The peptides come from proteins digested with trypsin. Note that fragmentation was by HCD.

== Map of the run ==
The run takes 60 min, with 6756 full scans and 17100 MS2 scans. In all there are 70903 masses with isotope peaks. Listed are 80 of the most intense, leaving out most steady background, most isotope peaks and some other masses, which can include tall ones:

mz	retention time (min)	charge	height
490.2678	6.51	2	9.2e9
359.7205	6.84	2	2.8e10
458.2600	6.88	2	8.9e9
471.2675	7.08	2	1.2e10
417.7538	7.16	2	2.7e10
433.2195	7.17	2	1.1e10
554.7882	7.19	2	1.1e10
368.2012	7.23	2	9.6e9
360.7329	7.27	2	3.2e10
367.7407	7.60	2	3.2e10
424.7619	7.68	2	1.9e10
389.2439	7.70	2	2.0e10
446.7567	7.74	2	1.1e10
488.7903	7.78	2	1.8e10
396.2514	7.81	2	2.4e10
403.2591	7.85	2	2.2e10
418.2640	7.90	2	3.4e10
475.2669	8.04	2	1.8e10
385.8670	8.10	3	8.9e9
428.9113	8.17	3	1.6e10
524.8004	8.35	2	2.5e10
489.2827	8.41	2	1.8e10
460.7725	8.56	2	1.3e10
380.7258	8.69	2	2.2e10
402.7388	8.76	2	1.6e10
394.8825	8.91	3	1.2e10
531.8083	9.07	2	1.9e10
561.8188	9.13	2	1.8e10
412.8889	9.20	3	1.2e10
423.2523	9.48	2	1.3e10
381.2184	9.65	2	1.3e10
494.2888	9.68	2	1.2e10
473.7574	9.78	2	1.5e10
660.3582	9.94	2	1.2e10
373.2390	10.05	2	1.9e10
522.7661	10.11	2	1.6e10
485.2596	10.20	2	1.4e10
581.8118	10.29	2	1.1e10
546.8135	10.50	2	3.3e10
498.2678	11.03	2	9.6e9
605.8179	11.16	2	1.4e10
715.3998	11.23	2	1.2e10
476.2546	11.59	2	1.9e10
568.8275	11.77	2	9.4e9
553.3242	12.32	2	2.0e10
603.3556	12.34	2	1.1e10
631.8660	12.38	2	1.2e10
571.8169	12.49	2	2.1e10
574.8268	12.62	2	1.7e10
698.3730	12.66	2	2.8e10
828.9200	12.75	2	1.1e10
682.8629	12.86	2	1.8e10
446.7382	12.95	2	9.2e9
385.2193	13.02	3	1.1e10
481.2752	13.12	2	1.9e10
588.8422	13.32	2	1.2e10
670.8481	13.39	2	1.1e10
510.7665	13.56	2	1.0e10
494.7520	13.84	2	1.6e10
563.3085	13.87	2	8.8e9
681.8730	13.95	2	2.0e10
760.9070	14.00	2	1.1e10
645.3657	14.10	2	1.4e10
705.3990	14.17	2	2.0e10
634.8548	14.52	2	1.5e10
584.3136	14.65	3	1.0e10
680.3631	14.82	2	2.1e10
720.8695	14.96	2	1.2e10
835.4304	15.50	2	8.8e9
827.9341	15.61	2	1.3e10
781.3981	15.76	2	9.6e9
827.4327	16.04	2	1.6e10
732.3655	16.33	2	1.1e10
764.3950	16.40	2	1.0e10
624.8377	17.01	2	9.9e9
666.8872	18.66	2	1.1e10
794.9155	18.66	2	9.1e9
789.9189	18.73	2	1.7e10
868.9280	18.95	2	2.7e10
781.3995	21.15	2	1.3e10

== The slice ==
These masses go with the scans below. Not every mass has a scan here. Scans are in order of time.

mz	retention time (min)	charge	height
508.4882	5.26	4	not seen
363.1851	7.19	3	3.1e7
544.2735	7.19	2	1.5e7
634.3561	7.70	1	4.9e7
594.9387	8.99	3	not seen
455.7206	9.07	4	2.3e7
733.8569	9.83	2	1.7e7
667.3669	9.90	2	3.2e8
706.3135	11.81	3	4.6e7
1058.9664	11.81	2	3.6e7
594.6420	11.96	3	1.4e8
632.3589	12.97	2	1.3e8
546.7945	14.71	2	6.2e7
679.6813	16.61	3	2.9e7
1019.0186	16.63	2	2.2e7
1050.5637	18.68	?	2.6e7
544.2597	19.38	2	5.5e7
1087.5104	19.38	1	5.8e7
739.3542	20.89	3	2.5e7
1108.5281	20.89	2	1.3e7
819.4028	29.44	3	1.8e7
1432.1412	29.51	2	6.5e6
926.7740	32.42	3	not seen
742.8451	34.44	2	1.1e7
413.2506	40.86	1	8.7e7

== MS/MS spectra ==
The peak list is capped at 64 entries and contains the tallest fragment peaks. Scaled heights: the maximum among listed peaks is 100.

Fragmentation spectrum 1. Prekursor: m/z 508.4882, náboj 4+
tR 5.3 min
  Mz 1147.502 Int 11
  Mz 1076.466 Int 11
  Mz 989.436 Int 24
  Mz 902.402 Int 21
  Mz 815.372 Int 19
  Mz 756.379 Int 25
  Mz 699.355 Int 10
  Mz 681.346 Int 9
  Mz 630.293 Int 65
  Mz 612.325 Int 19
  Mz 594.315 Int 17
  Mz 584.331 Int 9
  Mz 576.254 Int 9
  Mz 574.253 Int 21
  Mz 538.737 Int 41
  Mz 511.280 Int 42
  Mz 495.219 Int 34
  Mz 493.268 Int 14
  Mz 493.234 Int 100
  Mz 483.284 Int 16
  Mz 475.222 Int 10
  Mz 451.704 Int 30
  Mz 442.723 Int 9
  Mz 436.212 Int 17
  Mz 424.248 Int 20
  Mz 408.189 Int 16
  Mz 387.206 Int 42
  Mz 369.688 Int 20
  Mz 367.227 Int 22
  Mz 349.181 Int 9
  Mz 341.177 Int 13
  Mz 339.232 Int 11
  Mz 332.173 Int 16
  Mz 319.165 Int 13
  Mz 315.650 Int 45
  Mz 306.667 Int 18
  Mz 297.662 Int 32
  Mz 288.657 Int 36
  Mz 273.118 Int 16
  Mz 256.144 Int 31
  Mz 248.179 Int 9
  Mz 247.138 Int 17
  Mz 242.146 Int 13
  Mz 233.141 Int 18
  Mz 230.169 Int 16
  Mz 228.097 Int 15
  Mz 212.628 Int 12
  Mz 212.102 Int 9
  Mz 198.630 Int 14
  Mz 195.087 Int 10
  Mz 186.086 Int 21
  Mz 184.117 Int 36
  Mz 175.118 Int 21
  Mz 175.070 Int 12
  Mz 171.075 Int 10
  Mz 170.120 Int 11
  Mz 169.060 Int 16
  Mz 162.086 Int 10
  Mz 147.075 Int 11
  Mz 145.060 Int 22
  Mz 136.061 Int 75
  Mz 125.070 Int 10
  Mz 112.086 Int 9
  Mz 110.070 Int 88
Peak assignments: y1 = 175.118, y3 = 349.181, y4 = 436.212, y5 = 493.234, y6 = 630.293, y6++ = 315.650, y8 = 815.372, y8++ = 408.189, y9 = 902.402, y9++ = 451.704, y10 = 989.436, y10++ = 495.219, y11 = 1076.466, y11++ = 538.737, y12 = 1147.502, y12++ = 574.253, b1 = 367.227, b1++ = 184.117, b2 = 424.248, b2++ = 212.628, b3 = 511.280, b3++ = 256.144, b4 = 612.325, b4++ = 306.667, b5 = 699.355, b6 = 756.379, b7++ = 442.723, y5-H2O = 475.222, b3-H2O = 493.268, b3-H2O++ = 247.138, b4-H2O = 594.315, b4-H2O++ = 297.662, b5-H2O = 681.346, b5-H2O++ = 341.177, b6-H2O++ = 369.688, a1 = 339.232, a3 = 483.284, a4 = 584.331, int GS = 145.060, int SS-CO = 147.075, int SS = 175.070, int GQ = 186.086, int HG = 195.087, int SGQ = 273.118, Imm-H = 110.070, Imm-R-NH3 = 112.086, cleaved tag = 230.169
Sequence: [+229.1629]-HGSTSGQASSSGQHGSSSR, probability 0.99

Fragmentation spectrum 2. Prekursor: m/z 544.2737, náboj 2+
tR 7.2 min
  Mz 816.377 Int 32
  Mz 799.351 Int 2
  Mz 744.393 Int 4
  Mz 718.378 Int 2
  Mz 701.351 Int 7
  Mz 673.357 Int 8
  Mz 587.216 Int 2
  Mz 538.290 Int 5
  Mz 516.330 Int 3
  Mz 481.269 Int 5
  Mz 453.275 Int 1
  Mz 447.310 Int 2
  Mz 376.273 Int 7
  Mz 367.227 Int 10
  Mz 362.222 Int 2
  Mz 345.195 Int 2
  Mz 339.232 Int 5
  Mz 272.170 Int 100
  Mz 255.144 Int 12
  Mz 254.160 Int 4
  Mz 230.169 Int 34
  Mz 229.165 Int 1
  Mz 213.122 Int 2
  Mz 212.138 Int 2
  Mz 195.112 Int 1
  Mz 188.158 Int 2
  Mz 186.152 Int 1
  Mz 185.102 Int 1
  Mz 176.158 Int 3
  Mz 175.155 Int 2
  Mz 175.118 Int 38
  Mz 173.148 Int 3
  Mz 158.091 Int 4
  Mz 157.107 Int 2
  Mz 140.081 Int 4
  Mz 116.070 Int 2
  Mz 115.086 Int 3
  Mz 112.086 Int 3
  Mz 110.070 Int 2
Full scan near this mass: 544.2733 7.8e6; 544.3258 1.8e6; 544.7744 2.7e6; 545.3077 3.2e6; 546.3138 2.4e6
Peak assignments: y1 = 175.118, y2 = 272.170, b1 = 367.227, b2 = 481.269, b3 = 538.290, b4 = 701.351, b5 = 816.377, y1-H2O = 157.107, y1-NH3 = 158.091, y2-H2O = 254.160, y2-NH3 = 255.144, b5-NH3 = 799.351, a1 = 339.232, a2 = 453.275, a4 = 673.357, Imm-H = 110.070, Imm-R-NH3 = 112.086, cleaved tag = 230.169
Sequence: [+229.1629]-HNGYDPR, probability 0.99

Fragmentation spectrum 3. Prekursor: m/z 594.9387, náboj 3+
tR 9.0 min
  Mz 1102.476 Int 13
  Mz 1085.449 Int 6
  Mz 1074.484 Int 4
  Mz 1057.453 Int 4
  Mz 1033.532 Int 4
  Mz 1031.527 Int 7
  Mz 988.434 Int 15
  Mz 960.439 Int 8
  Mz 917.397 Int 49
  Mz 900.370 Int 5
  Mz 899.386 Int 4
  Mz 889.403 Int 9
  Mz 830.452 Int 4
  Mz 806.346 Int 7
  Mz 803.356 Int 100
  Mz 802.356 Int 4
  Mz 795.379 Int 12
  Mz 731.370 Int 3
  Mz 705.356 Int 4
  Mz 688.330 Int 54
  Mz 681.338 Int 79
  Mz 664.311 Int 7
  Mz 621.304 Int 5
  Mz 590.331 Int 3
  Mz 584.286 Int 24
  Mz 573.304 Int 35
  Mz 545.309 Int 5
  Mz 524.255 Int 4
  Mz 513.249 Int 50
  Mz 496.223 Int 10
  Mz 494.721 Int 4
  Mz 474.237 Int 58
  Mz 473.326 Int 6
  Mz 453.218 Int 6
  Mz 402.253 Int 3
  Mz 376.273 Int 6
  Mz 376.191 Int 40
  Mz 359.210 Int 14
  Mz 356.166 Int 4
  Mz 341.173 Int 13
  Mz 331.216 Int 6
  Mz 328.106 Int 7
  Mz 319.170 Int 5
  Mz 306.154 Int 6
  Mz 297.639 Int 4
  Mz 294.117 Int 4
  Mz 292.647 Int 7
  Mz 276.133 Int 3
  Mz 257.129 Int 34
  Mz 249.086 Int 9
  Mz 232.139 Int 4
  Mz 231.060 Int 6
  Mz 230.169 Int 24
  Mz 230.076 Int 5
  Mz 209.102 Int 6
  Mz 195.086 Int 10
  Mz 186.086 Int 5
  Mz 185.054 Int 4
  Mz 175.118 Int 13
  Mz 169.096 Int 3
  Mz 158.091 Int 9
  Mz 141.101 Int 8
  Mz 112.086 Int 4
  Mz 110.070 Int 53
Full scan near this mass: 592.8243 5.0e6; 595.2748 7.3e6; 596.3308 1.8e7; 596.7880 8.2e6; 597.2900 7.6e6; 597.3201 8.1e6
Peak assignments: y1 = 175.118, y2 = 232.139, y3 = 319.170, y4 = 376.191, y5 = 513.249, y5++ = 257.129, y6 = 584.286, y6++ = 292.647, y7 = 681.338, y7++ = 341.173, y8 = 795.379, b1 = 359.210, b2 = 474.237, b3 = 573.304, b4 = 688.330, b5 = 803.356, b6 = 917.397, b7 = 988.434, b8 = 1102.476, y1-NH3 = 158.091, y5-NH3 = 496.223, y7-NH3 = 664.311, b6-H2O = 899.386, b6-NH3 = 900.370, b8-NH3 = 1085.449, a1 = 331.216, a3 = 545.309, a6 = 889.403, a7 = 960.439, a8 = 1074.484, int PA-CO = 141.101, int PA = 169.096, int NA = 186.086, int HG = 195.086, int AH = 209.102, int DN = 230.076, int DD = 231.060, int PAH = 306.154, Imm-H = 110.070, Imm-R-NH3 = 112.086, cleaved tag = 230.169
Sequence: [+229.1629]-EDVDDNANPAHGSGR, probability 0.99

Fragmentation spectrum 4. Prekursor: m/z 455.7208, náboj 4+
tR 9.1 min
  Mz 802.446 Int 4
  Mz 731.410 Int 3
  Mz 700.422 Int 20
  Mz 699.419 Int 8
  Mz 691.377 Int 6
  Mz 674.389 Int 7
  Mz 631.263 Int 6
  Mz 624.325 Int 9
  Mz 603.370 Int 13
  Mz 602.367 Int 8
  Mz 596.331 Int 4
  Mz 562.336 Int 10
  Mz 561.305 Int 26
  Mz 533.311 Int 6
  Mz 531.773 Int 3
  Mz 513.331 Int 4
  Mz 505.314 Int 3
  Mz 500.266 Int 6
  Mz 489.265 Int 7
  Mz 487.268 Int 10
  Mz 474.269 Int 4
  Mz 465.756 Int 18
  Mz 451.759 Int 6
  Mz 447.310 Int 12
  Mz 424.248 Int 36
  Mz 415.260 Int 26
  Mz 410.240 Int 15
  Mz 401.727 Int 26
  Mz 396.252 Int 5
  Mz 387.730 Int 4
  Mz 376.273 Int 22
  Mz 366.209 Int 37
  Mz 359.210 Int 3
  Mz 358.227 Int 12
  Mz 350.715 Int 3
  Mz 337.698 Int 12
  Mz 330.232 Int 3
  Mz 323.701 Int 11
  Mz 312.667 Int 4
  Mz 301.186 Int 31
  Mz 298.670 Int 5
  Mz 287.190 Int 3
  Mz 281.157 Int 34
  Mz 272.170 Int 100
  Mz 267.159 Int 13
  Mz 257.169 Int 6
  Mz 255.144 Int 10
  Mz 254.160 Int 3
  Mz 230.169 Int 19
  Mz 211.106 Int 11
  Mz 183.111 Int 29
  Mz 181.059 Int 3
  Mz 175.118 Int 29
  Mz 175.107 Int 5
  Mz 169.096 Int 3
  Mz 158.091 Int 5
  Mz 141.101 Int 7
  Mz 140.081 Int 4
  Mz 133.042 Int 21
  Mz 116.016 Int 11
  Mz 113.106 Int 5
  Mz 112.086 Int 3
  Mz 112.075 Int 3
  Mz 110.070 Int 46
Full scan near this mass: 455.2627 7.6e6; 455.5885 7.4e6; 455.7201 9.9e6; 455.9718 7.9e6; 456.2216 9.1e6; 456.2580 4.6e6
Peak assignments: y1 = 175.118, y2 = 272.170, y5 = 631.263, b1 = 287.190, b2 = 424.248, b3 = 561.305, b3++ = 281.157, b4 = 674.389, b4++ = 337.698, b5 = 731.410, b5++ = 366.209, b6 = 802.446, b6++ = 401.727, b7++ = 465.756, y1-NH3 = 158.091, y2-H2O = 254.160, y2-NH3 = 255.144, a2 = 396.252, a3 = 533.311, Imm-H = 110.070, Imm-R-NH3 = 112.086, Imm-C(cam) = 133.042, cleaved tag = 230.169
Sequence: [+229.1629]-GHHIGAQC[+57.0215]VEDDPR, probability 0.99

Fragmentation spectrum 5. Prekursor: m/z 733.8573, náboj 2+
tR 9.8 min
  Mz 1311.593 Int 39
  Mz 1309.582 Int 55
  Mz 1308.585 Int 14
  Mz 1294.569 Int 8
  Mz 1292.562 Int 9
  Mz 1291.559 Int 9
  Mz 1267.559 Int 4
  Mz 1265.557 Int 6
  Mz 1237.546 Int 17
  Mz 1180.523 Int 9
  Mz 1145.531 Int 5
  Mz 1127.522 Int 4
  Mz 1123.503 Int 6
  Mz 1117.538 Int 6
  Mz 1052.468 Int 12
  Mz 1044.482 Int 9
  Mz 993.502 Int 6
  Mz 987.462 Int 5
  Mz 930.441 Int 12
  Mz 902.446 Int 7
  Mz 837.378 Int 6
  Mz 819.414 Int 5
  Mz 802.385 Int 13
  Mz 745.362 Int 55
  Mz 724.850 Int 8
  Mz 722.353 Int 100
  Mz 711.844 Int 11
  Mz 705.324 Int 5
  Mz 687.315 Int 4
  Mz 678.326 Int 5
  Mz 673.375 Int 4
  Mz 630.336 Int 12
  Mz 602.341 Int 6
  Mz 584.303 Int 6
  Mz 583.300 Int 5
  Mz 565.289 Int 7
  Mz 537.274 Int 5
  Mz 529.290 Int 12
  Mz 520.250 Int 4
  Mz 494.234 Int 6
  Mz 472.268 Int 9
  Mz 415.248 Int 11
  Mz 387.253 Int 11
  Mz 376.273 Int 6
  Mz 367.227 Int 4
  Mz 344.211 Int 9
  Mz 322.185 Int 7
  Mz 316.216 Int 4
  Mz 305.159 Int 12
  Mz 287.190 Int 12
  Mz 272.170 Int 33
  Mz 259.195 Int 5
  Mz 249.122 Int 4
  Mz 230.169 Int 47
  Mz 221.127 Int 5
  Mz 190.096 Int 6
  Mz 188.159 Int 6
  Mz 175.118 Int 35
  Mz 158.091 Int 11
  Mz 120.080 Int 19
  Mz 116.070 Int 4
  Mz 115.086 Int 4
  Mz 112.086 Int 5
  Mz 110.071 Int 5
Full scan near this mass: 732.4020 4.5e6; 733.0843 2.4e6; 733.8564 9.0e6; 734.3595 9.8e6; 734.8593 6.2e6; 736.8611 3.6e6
Peak assignments: y1 = 175.118, y2 = 322.185, y5 = 537.274, y7 = 722.353, y8 = 837.378, y11 = 1052.468, y12 = 1123.503, y13 = 1180.523, b1 = 287.190, b2 = 344.211, b3 = 415.248, b4 = 472.268, b5 = 529.290, b6 = 630.336, b7 = 745.362, b8 = 802.385, b9 = 930.441, b10 = 987.462, b11 = 1044.482, b12 = 1145.531, y1-NH3 = 158.091, y2-NH3 = 305.159, y5-NH3 = 520.250, y7-NH3 = 705.324, b12-H2O = 1127.522, a1 = 259.195, a2 = 316.216, a3 = 387.253, a6 = 602.341, a9 = 902.446, a12 = 1117.538, precursor-H2O++ = 724.850, int TF-CO = 221.127, int TF = 249.122, Imm-R-NH3 = 112.086, Imm-F = 120.080, cleaved tag = 230.169
Sequence: [+229.1629]-GGAGGTDGQGGTFR, probability 0.99

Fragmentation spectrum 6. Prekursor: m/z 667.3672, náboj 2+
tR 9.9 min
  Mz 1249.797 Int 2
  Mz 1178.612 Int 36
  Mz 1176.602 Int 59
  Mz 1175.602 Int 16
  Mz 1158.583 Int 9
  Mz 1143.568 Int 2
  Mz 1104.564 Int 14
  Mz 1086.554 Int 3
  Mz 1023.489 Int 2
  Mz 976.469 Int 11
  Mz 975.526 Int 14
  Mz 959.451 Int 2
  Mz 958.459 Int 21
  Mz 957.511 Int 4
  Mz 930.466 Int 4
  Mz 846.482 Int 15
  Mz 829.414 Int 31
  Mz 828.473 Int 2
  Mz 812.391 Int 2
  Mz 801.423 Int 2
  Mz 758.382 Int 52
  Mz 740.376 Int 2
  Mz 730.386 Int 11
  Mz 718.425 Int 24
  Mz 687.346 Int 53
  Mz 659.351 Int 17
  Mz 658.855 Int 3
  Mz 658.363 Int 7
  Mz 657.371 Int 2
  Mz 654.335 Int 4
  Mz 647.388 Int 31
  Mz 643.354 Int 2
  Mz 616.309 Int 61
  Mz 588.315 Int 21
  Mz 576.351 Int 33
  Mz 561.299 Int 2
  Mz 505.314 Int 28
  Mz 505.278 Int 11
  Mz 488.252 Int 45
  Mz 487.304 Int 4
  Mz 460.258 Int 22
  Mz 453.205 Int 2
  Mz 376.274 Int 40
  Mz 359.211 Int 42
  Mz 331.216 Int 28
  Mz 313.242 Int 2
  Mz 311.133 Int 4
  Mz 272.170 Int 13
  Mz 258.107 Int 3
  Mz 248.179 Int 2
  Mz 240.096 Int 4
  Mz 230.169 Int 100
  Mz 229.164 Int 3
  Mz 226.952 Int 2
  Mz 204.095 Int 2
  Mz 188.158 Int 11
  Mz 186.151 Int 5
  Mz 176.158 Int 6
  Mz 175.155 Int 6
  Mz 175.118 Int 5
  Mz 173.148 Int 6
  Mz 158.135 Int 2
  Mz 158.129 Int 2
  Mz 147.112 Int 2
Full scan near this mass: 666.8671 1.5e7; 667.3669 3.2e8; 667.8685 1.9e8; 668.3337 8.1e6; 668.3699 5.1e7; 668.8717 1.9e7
Peak assignments: y1 = 376.274, y2 = 505.314, y3 = 576.351, y4 = 647.388, y5 = 718.425, y6 = 846.482, y7 = 975.526, b1 = 359.211, b2 = 488.252, b3 = 616.309, b4 = 687.346, b5 = 758.382, b6 = 829.414, b7 = 958.459, y2-H2O = 487.304, y6-H2O = 828.473, y7-H2O = 957.511, b5-H2O = 740.376, b6-NH3 = 812.391, a1 = 331.216, a2 = 460.258, a3 = 588.315, a4 = 659.351, a5 = 730.386, a6 = 801.423, a7 = 930.466, precursor-H2O++ = 658.363, precursor-NH3++ = 658.855, int EQ-H2O = 240.096, int EQ = 258.107, cleaved tag = 230.169
Sequence: [+229.1629]-EEQAAAEK[+229.1629], probability 0.99

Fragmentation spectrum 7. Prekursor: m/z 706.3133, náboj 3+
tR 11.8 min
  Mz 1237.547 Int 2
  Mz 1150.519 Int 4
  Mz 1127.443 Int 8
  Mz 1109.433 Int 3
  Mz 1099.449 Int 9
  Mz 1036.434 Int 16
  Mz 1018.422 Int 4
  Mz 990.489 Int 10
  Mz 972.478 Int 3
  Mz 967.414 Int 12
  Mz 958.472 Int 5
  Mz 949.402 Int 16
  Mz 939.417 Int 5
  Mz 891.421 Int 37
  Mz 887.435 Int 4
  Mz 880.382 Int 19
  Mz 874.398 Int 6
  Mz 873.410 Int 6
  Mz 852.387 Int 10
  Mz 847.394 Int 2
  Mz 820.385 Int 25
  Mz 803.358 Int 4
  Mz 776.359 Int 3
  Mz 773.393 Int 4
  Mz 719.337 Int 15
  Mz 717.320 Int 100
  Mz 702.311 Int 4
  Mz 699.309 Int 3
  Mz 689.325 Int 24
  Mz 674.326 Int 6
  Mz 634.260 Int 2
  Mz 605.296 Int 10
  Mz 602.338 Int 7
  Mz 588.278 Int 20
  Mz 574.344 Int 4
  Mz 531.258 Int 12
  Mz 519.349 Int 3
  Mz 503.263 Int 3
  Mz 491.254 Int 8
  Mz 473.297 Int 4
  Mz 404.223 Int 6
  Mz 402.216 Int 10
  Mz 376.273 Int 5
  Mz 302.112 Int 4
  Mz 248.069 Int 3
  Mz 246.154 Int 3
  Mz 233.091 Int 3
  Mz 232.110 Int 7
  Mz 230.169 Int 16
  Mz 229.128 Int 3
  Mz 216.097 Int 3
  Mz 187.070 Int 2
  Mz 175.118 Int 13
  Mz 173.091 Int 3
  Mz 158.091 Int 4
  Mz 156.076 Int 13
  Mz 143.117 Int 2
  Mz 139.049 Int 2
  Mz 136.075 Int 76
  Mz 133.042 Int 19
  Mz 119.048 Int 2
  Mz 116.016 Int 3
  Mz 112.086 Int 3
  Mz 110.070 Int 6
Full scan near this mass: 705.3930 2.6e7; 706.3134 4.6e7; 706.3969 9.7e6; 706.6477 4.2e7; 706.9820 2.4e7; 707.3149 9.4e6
Peak assignments: y1 = 175.118, y2 = 246.154, y4 = 404.223, y5 = 491.254, y6 = 605.296, y7 = 719.337, y8 = 820.385, y9 = 891.421, y10 = 990.489, y11 = 1150.519, y12 = 1237.547, b2 = 402.216, b3 = 531.258, b4 = 588.278, b5 = 717.320, b6 = 880.382, b7 = 967.414, b8 = 1127.443, y1-NH3 = 158.091, y2-NH3 = 229.128, y7-NH3 = 702.311, y8-NH3 = 803.358, y9-H2O = 873.410, y9-NH3 = 874.398, y10-H2O = 972.478, b5-H2O = 699.309, b7-H2O = 949.402, b8-H2O = 1109.433, a3 = 503.263, a5 = 689.325, a6 = 852.387, a7 = 939.417, a8 = 1099.449, int AT = 173.091, int EG = 187.070, int TN = 216.097, int SC[+57.0215] = 248.069, Imm-R-NH3 = 112.086, Imm-C(cam) = 133.042, Imm-Y = 136.075, cleaved tag = 230.169
Sequence: [+229.1629]-GDEGEYSC[+57.0215]VATNNSGTAR, probability 0.99

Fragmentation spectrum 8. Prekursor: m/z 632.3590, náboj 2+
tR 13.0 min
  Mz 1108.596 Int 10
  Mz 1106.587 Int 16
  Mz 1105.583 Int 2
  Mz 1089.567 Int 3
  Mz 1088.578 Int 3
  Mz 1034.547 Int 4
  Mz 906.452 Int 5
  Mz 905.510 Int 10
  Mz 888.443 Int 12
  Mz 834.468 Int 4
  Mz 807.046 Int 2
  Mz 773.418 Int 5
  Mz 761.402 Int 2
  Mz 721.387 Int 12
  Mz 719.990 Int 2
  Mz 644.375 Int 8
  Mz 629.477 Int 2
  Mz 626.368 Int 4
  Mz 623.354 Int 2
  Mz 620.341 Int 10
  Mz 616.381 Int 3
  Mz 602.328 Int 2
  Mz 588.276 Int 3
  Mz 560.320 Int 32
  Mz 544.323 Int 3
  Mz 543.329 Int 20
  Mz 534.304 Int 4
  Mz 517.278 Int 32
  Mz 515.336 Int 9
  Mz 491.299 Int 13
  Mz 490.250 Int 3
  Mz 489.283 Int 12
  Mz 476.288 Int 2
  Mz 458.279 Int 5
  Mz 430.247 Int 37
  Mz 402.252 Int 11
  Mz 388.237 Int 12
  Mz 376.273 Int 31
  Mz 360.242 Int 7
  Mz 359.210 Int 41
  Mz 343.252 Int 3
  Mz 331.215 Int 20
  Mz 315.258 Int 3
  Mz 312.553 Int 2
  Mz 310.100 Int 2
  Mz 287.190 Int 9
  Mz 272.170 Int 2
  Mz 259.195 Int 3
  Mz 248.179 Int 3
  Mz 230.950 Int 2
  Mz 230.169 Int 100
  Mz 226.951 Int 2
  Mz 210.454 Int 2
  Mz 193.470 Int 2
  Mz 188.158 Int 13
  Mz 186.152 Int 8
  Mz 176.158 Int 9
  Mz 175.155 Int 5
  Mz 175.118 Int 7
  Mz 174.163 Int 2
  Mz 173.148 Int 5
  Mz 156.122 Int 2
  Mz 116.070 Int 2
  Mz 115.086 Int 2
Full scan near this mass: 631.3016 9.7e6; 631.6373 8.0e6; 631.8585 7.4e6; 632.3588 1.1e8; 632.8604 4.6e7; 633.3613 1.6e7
Peak assignments: y1 = 376.273, y2 = 491.299, y3 = 620.341, y4 = 721.387, y5 = 834.468, y6 = 905.510, b1 = 359.210, b2 = 430.247, b3 = 543.329, b4 = 644.375, b5 = 773.418, b6 = 888.443, y3-H2O = 602.328, b4-H2O = 626.368, a1 = 331.215, a2 = 402.252, a3 = 515.336, a4 = 616.381, precursor-H2O++ = 623.354, cleaved tag = 230.169
Sequence: [+229.1629]-EALTEDK[+229.1629], probability 0.99

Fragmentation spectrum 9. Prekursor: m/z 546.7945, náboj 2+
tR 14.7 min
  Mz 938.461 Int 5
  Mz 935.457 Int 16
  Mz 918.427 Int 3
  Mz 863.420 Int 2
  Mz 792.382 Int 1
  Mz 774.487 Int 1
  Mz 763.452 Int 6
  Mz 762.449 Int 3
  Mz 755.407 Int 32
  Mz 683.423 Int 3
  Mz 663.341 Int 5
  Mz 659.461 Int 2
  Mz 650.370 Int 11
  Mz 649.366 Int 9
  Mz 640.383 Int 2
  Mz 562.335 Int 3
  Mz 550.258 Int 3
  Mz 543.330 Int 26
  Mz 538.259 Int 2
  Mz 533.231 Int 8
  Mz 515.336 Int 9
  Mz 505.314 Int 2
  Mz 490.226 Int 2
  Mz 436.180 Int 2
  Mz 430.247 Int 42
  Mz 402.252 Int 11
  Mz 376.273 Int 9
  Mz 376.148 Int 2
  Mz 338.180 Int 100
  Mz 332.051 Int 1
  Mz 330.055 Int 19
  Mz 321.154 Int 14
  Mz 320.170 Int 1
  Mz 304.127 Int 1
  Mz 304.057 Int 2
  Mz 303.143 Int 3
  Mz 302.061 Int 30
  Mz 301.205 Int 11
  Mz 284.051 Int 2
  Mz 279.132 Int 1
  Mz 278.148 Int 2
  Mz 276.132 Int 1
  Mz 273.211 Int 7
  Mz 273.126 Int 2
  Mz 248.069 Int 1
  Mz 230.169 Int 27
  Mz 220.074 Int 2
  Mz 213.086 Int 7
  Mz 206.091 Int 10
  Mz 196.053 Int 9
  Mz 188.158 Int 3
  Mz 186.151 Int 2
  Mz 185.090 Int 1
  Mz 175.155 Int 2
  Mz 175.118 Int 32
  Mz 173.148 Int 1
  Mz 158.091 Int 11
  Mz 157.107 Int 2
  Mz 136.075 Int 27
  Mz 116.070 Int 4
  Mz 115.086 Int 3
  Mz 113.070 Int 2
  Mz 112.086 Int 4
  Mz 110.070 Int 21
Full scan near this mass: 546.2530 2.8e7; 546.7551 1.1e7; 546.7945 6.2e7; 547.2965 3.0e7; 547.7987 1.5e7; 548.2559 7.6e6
Peak assignments: y1 = 175.118, y2 = 338.180, y4 = 550.258, y5 = 663.341, y6 = 792.382, b1 = 301.205, b2 = 430.247, b3 = 543.330, b4 = 640.383, b5 = 755.407, y1-H2O = 157.107, y1-NH3 = 158.091, y2-H2O = 320.170, y2-NH3 = 321.154, y3-NH3 = 436.180, y4-NH3 = 533.231, a1 = 273.211, a2 = 402.252, a3 = 515.336, int PD-CO = 185.090, int PD = 213.086, int PDY = 376.148, Imm-R-NH3 = 112.086, Imm-Y = 136.075, cleaved tag = 230.169
Sequence: [+229.1629]-AELPDYR, probability 0.99

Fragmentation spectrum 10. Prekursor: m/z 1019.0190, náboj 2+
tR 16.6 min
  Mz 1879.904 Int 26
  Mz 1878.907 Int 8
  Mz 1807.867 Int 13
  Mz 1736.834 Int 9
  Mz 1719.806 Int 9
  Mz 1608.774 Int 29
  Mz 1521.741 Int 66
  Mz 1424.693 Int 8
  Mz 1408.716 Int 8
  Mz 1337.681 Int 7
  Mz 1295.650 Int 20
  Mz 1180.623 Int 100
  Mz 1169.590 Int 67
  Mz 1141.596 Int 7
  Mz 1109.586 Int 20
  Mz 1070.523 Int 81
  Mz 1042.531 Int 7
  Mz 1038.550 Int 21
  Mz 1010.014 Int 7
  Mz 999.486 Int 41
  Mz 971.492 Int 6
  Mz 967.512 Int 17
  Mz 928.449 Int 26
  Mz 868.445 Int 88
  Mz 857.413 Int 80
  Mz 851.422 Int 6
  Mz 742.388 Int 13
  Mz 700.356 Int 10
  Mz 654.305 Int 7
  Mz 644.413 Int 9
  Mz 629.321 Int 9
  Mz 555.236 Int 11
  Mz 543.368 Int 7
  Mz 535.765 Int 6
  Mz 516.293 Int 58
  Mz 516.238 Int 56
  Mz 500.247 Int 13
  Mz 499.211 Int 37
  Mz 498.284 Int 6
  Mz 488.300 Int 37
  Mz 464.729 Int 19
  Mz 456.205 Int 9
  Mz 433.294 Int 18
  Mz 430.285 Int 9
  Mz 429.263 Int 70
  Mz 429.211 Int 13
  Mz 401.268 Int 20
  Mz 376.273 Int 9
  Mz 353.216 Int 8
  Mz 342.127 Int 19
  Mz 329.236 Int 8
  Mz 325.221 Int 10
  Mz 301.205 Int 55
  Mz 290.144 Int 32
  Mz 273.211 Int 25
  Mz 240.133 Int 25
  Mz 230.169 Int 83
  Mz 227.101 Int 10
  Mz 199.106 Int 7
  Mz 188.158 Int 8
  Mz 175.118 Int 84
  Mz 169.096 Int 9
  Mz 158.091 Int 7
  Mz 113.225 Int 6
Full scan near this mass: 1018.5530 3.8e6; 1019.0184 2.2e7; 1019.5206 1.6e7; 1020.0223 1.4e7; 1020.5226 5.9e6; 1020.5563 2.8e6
Peak assignments: y1 = 175.118, y2 = 290.144, y4 = 516.238, y5 = 629.321, y6 = 700.356, y8 = 868.445, y9 = 967.512, y10 = 1038.550, y11 = 1109.586, y12 = 1180.623, y13 = 1295.650, y14 = 1424.693, y15 = 1521.741, y16 = 1608.774, y17 = 1736.834, b1 = 301.205, b2 = 429.263, b3 = 516.293, b5 = 742.388, b6 = 857.413, b7 = 928.449, b8 = 999.486, b9 = 1070.523, b10 = 1169.590, b12 = 1337.681, b13 = 1408.716, y1-NH3 = 158.091, y4-NH3 = 499.211, y8-NH3 = 851.422, y17-NH3 = 1719.806, b3-H2O = 498.284, a1 = 273.211, a2 = 401.268, a3 = 488.300, a8 = 971.492, a9 = 1042.531, a10 = 1141.596, precursor-H2O++ = 1010.014, int PA = 169.096, int PE-CO = 199.106, int PE = 227.101, int PAA = 240.133, int PED = 342.127, int PAAI = 353.216, int PEDAAA = 555.236, cleaved tag = 230.169
Sequence: [+229.1629]-AQSPEDAAAVPAAIPEDR, probability 0.99

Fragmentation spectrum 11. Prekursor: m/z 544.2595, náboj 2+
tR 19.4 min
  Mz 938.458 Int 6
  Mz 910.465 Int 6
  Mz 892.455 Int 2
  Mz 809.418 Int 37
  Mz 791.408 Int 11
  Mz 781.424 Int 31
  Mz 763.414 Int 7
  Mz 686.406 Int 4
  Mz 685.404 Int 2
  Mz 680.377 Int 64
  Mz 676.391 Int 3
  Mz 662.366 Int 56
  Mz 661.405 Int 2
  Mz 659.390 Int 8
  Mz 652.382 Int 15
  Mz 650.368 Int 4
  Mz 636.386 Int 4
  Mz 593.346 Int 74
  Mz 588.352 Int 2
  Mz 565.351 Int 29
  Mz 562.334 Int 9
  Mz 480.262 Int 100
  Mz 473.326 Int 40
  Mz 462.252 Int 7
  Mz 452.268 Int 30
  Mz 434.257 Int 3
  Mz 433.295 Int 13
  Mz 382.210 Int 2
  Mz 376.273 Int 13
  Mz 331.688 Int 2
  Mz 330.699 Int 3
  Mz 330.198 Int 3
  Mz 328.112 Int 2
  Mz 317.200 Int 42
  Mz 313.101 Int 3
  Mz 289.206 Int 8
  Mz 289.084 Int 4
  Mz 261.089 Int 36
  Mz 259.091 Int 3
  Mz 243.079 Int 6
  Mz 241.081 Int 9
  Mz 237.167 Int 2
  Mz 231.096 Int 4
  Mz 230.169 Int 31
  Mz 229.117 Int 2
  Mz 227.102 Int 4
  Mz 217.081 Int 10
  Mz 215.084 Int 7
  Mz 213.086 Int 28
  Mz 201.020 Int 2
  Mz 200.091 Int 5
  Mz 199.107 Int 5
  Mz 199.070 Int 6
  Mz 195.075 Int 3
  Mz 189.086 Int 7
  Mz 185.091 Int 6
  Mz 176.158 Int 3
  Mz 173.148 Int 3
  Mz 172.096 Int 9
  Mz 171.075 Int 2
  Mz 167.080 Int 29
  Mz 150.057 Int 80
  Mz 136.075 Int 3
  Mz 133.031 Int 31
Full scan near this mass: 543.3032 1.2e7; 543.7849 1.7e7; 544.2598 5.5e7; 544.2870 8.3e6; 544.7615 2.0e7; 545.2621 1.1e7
Peak assignments: y1 = 150.057, b1 = 317.200, b2 = 480.262, b3 = 593.346, b4 = 680.377, b5 = 809.418, b6 = 938.458, y2-H2O = 261.089, b2-H2O = 462.252, b4-H2O = 662.366, b5-H2O = 791.408, a1 = 289.206, a2 = 452.268, a3 = 565.351, a4 = 652.382, a5 = 781.424, a6 = 910.465, int SE-CO = 189.086, int SE-H2O = 199.070, int SE = 217.081, int EE-CO = 231.096, int EE-H2O = 241.081, int EE = 259.091, Imm-Y = 136.075, cleaved tag = 230.169
Sequence: [+229.1629]-SYLSEEM, probability 0.99

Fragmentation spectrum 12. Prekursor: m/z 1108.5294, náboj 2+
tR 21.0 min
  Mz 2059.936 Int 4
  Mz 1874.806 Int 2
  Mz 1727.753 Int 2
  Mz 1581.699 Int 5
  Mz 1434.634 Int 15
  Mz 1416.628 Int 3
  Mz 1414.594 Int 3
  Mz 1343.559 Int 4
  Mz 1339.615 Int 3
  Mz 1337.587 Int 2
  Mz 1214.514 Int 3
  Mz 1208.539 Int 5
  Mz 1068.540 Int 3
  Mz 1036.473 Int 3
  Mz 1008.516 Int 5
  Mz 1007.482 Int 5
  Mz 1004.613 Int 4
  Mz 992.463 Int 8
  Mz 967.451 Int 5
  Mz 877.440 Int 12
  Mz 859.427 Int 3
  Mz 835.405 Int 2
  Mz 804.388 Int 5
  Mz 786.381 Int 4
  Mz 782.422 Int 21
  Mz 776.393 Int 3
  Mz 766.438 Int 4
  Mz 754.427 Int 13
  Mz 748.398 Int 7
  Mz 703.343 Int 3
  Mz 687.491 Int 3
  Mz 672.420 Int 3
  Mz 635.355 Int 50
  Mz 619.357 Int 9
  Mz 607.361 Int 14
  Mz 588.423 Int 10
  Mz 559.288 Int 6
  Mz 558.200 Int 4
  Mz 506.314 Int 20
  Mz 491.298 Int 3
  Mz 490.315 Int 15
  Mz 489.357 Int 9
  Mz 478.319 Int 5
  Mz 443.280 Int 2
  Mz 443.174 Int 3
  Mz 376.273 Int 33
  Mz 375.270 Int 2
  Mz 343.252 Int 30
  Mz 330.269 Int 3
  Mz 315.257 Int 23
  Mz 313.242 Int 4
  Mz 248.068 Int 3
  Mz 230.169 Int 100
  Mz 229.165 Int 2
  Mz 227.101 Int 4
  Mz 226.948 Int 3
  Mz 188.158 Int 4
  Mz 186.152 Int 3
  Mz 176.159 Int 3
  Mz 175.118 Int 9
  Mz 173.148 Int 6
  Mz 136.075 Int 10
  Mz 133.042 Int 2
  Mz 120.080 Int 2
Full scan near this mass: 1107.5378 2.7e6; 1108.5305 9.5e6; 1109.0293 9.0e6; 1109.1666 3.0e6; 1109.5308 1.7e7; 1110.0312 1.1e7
Peak assignments: y1 = 376.273, y2 = 490.315, y3 = 619.357, y4 = 748.398, y5 = 877.440, y6 = 992.463, y8 = 1208.539, y9 = 1337.587, y10 = 1434.634, y11 = 1581.699, b1 = 343.252, b2 = 506.314, b3 = 635.355, b4 = 782.422, b6 = 1008.516, b9 = 1339.615, y5-H2O = 859.427, y10-H2O = 1416.628, a1 = 315.257, a2 = 478.319, a3 = 607.361, a4 = 754.427, int PE = 227.101, int PETD = 443.174, int PETDD = 558.200, Imm-F = 120.080, Imm-Y = 136.075, cleaved tag = 230.169
Sequence: [+229.1629]-IYEFPETDDEEENK[+229.1629], probability 0.99

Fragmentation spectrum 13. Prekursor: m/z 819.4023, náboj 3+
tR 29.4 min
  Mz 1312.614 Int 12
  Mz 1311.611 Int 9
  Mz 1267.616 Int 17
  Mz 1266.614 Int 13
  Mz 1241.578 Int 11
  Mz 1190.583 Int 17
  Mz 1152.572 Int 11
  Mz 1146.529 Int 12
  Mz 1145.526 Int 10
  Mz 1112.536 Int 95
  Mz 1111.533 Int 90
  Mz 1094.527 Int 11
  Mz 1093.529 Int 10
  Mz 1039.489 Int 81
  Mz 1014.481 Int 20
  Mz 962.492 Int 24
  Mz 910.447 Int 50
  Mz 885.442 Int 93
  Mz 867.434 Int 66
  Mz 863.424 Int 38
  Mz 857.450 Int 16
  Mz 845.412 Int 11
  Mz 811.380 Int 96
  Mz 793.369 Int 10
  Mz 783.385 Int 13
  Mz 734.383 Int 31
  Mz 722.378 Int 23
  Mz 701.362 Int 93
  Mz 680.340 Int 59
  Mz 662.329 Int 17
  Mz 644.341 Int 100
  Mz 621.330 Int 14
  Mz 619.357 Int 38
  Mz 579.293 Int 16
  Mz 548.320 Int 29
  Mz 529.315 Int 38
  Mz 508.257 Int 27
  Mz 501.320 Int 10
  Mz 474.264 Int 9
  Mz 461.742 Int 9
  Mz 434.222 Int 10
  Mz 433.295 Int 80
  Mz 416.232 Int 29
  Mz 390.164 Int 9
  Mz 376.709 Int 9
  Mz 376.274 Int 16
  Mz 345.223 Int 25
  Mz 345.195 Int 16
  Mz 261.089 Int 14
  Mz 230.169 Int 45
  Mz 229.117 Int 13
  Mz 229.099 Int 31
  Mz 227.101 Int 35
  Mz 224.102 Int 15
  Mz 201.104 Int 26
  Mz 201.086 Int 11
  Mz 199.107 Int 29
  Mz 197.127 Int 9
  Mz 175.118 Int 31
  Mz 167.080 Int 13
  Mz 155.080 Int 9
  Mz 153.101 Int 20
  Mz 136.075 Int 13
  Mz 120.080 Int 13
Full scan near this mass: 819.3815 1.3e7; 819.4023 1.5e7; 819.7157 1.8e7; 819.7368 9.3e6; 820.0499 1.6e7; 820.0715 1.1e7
Peak assignments: y1 = 376.274, y2 = 433.295, y3 = 548.320, y4 = 619.357, y5 = 734.383, y6 = 863.424, y7 = 962.492, y8 = 1093.529, y9 = 1190.583, b2 = 508.257, b3 = 579.293, b4 = 680.340, b5 = 811.380, b6 = 910.447, b7 = 1039.489, b8 = 1152.572, b9 = 1266.614, y6-H2O = 845.412, b4-H2O = 662.329, b5-H2O = 793.369, a5 = 783.385, Imm-Y = 136.075, cleaved tag = 230.169, y8 isotope = 1094.527, b9 isotope = 1267.616
Sequence: [+229.1629]-YDATMVEINPMVEDADGK[+229.1629], probability 0.99
Further peaks fit a co-eluting peptide: [+229.1629]-DALDGPSMEAEPEYTFEGLR [z=3] - y1 = 175.118, y3 = 345.223, b2 = 416.232, y4 = 474.264, b3 = 529.315, y5 = 621.330, b4 = 644.341, b5 = 701.362, y6 = 722.378, b7 = 885.442, y8 = 1014.481, y9 = 1111.533, b9 = 1145.526, y11 = 1311.611

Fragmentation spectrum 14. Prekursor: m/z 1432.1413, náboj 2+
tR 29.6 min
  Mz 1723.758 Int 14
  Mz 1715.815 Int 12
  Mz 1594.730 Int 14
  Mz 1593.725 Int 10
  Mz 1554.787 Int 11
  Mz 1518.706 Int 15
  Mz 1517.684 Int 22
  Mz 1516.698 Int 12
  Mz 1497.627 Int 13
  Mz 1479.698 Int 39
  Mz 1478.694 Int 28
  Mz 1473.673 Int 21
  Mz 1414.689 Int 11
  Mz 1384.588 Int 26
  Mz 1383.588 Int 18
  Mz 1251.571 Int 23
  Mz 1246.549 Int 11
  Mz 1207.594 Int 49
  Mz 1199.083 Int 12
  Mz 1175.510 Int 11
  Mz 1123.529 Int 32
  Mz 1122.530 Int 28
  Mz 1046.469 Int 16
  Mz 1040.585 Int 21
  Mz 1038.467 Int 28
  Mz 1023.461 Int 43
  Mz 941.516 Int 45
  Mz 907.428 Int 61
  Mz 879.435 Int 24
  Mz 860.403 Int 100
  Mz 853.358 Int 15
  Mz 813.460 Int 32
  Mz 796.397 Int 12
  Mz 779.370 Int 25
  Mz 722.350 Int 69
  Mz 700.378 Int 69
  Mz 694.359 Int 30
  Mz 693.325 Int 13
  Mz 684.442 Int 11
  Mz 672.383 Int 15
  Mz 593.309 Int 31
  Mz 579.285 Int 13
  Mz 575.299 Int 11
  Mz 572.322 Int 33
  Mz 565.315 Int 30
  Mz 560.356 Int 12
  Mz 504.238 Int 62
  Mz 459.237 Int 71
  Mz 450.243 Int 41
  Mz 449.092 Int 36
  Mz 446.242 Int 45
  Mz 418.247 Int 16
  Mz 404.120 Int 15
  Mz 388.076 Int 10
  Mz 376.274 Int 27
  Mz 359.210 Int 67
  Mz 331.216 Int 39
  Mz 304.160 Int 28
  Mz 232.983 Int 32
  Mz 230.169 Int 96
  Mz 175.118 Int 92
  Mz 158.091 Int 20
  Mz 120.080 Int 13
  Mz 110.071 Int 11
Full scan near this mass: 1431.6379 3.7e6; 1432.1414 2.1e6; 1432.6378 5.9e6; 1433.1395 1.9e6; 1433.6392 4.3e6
Peak assignments: y1 = 175.118, y4 = 450.243, y5 = 579.285, y6 = 693.325, y7 = 853.358, y9 = 1023.461, y10 = 1122.530, y11 = 1251.571, y13 = 1478.694, y14 = 1593.725, b1 = 359.210, b2 = 446.242, b3 = 593.309, b4 = 722.350, b5 = 779.370, b6 = 907.428, b7 = 1038.467, b10 = 1383.588, b11 = 1497.627, y1-NH3 = 158.091, b3-H2O = 575.299, a1 = 331.216, a2 = 418.247, a3 = 565.315, a4 = 694.359, a6 = 879.435, int C[+57.0215]NE = 404.120, Imm-F = 120.080, cleaved tag = 230.169, y10 isotope = 1123.529, b10 isotope = 1384.588, y13 isotope = 1479.698, y14 isotope = 1594.730
Sequence: [+229.1629]-ESFEGQMTEDNIEVGIC[+57.0215]NEAGFR picked at isotope +2, probability 0.99

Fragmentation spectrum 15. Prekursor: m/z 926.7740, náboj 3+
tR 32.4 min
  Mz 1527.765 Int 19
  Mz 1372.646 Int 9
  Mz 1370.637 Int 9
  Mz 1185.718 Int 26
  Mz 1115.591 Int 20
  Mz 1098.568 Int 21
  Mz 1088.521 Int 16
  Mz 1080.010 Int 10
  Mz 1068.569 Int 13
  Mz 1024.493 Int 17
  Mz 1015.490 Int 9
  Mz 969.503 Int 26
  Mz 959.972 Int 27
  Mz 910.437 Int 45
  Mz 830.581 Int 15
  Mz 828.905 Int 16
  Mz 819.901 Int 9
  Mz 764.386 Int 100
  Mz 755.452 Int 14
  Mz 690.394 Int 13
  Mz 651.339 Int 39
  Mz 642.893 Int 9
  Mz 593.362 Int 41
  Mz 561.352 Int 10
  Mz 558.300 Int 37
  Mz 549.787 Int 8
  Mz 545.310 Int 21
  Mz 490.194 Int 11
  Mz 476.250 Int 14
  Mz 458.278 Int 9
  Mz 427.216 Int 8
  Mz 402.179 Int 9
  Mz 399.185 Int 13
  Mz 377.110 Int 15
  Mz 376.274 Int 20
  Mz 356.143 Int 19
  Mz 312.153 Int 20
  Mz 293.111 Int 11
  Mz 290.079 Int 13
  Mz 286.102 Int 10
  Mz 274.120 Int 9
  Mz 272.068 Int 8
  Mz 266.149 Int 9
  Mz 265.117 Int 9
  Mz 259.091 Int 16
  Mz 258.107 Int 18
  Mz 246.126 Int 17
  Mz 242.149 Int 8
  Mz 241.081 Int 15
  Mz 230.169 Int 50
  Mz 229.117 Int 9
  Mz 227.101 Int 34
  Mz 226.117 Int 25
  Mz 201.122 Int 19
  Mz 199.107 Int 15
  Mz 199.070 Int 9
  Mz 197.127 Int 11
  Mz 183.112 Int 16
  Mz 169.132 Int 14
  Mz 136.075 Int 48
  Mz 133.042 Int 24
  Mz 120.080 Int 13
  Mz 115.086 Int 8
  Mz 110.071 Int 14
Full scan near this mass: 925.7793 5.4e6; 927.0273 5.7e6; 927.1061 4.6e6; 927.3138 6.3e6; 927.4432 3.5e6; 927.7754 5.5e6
Peak assignments: y1 = 376.274, y3 = 561.352, y4 = 690.394, y8 = 1115.591, y8++ = 558.300, y9++ = 651.339, y11 = 1527.765, y11++ = 764.386, y12++ = 828.905, y13++ = 910.437, y14++ = 959.972, y15++ = 1024.493, y16++ = 1088.521, b2 = 201.122, b4 = 490.194, y8-NH3 = 1098.568, y8-NH3++ = 549.787, y12-H2O++ = 819.901, y15-H2O++ = 1015.490, y16-NH3++ = 1080.010, b2-H2O = 183.112, b3-H2O = 312.153, int EP-CO = 199.107, int EP = 227.101, int EV = 229.117, int LQ = 242.149, int C[+57.0215]L-CO = 246.126, int QE = 258.107, int YE-CO = 265.117, int EC[+57.0215]-H2O = 272.068, int C[+57.0215]L = 274.120, int EC[+57.0215] = 290.079, int YE = 293.111, int EPE = 356.143, int SEC[+57.0215] = 377.110, int C[+57.0215]LQ = 402.179, Imm-C(cam) = 133.042, Imm-Y = 136.075, cleaved tag = 230.169
Sequence: LSEC[+57.0215]LQEVYEPEWPGRDEANK[+229.1629], probability 0.99

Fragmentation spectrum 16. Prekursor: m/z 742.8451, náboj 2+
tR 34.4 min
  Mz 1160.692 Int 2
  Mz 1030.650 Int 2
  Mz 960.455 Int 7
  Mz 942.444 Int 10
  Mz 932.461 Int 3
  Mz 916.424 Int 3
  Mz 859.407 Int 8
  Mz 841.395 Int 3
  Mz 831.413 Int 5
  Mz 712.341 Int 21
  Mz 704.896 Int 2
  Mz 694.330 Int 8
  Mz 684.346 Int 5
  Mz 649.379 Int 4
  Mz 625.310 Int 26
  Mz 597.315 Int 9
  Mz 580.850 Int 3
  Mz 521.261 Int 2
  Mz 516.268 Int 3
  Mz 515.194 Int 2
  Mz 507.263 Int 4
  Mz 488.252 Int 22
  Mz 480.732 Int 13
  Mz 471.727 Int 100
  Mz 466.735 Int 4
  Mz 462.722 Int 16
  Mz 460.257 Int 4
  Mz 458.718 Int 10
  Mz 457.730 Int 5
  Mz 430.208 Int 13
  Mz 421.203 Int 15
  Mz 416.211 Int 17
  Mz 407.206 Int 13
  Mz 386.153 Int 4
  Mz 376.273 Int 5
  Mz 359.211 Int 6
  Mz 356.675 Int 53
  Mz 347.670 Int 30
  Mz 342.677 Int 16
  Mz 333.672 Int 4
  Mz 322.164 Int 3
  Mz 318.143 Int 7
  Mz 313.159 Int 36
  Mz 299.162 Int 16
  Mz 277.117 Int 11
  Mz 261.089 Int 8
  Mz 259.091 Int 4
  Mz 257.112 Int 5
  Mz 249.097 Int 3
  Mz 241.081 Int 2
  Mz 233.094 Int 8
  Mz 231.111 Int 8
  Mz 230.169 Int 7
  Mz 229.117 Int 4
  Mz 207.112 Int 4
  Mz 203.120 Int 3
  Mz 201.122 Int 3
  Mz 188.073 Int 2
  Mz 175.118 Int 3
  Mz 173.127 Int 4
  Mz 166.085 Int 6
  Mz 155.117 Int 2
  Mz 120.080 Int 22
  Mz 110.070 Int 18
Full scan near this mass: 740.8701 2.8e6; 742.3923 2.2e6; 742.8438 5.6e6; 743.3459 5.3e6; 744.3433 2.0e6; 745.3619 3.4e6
Peak assignments: y1 = 166.085, b1 = 359.211, b2 = 488.252, b3 = 625.310, b4 = 712.341, b5 = 859.407, b5++ = 430.208, b6 = 960.455, b6++ = 480.732, y2-H2O = 277.117, b4-H2O = 694.330, b5-H2O = 841.395, b5-H2O++ = 421.203, b6-H2O = 942.444, b6-H2O++ = 471.727, b7-H2O++ = 521.261, a2 = 460.257, a3 = 597.315, a4 = 684.346, a5 = 831.413, a6 = 932.461, int TV-CO = 173.127, int TV = 201.122, int ME-CO = 233.094, int ME = 261.089, Imm-H = 110.070, Imm-F = 120.080, cleaved tag = 230.169
Sequence: [+229.1629]-EEHSFTVMEF, probability 0.99

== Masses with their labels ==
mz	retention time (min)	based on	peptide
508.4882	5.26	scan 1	[+229.1629]-HGSTSGQASSSGQHGSSSR
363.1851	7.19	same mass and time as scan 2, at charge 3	[+229.1629]-HNGYDPR
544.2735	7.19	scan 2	[+229.1629]-HNGYDPR
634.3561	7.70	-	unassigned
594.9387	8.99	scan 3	[+229.1629]-EDVDDNANPAHGSGR
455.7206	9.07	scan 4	[+229.1629]-GHHIGAQC[+57.0215]VEDDPR
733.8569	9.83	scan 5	[+229.1629]-GGAGGTDGQGGTFR
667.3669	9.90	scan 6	[+229.1629]-EEQAAAEK[+229.1629]
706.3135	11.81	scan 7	[+229.1629]-GDEGEYSC[+57.0215]VATNNSGTAR
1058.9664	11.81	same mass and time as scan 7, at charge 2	[+229.1629]-GDEGEYSC[+57.0215]VATNNSGTAR
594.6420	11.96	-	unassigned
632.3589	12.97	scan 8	[+229.1629]-EALTEDK[+229.1629]
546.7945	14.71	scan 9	[+229.1629]-AELPDYR
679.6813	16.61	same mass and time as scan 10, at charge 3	[+229.1629]-AQSPEDAAAVPAAIPEDR
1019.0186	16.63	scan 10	[+229.1629]-AQSPEDAAAVPAAIPEDR
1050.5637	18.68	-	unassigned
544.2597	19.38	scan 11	[+229.1629]-SYLSEEM
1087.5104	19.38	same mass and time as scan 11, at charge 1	[+229.1629]-SYLSEEM
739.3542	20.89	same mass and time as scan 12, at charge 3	[+229.1629]-IYEFPETDDEEENK[+229.1629]
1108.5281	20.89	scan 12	[+229.1629]-IYEFPETDDEEENK[+229.1629]
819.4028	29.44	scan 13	[+229.1629]-YDATMVEINPMVEDADGK[+229.1629]
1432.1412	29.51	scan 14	[+229.1629]-ESFEGQMTEDNIEVGIC[+57.0215]NEAGFR picked at isotope +2
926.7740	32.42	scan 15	LSEC[+57.0215]LQEVYEPEWPGRDEANK[+229.1629]
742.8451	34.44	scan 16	[+229.1629]-EEHSFTVMEF
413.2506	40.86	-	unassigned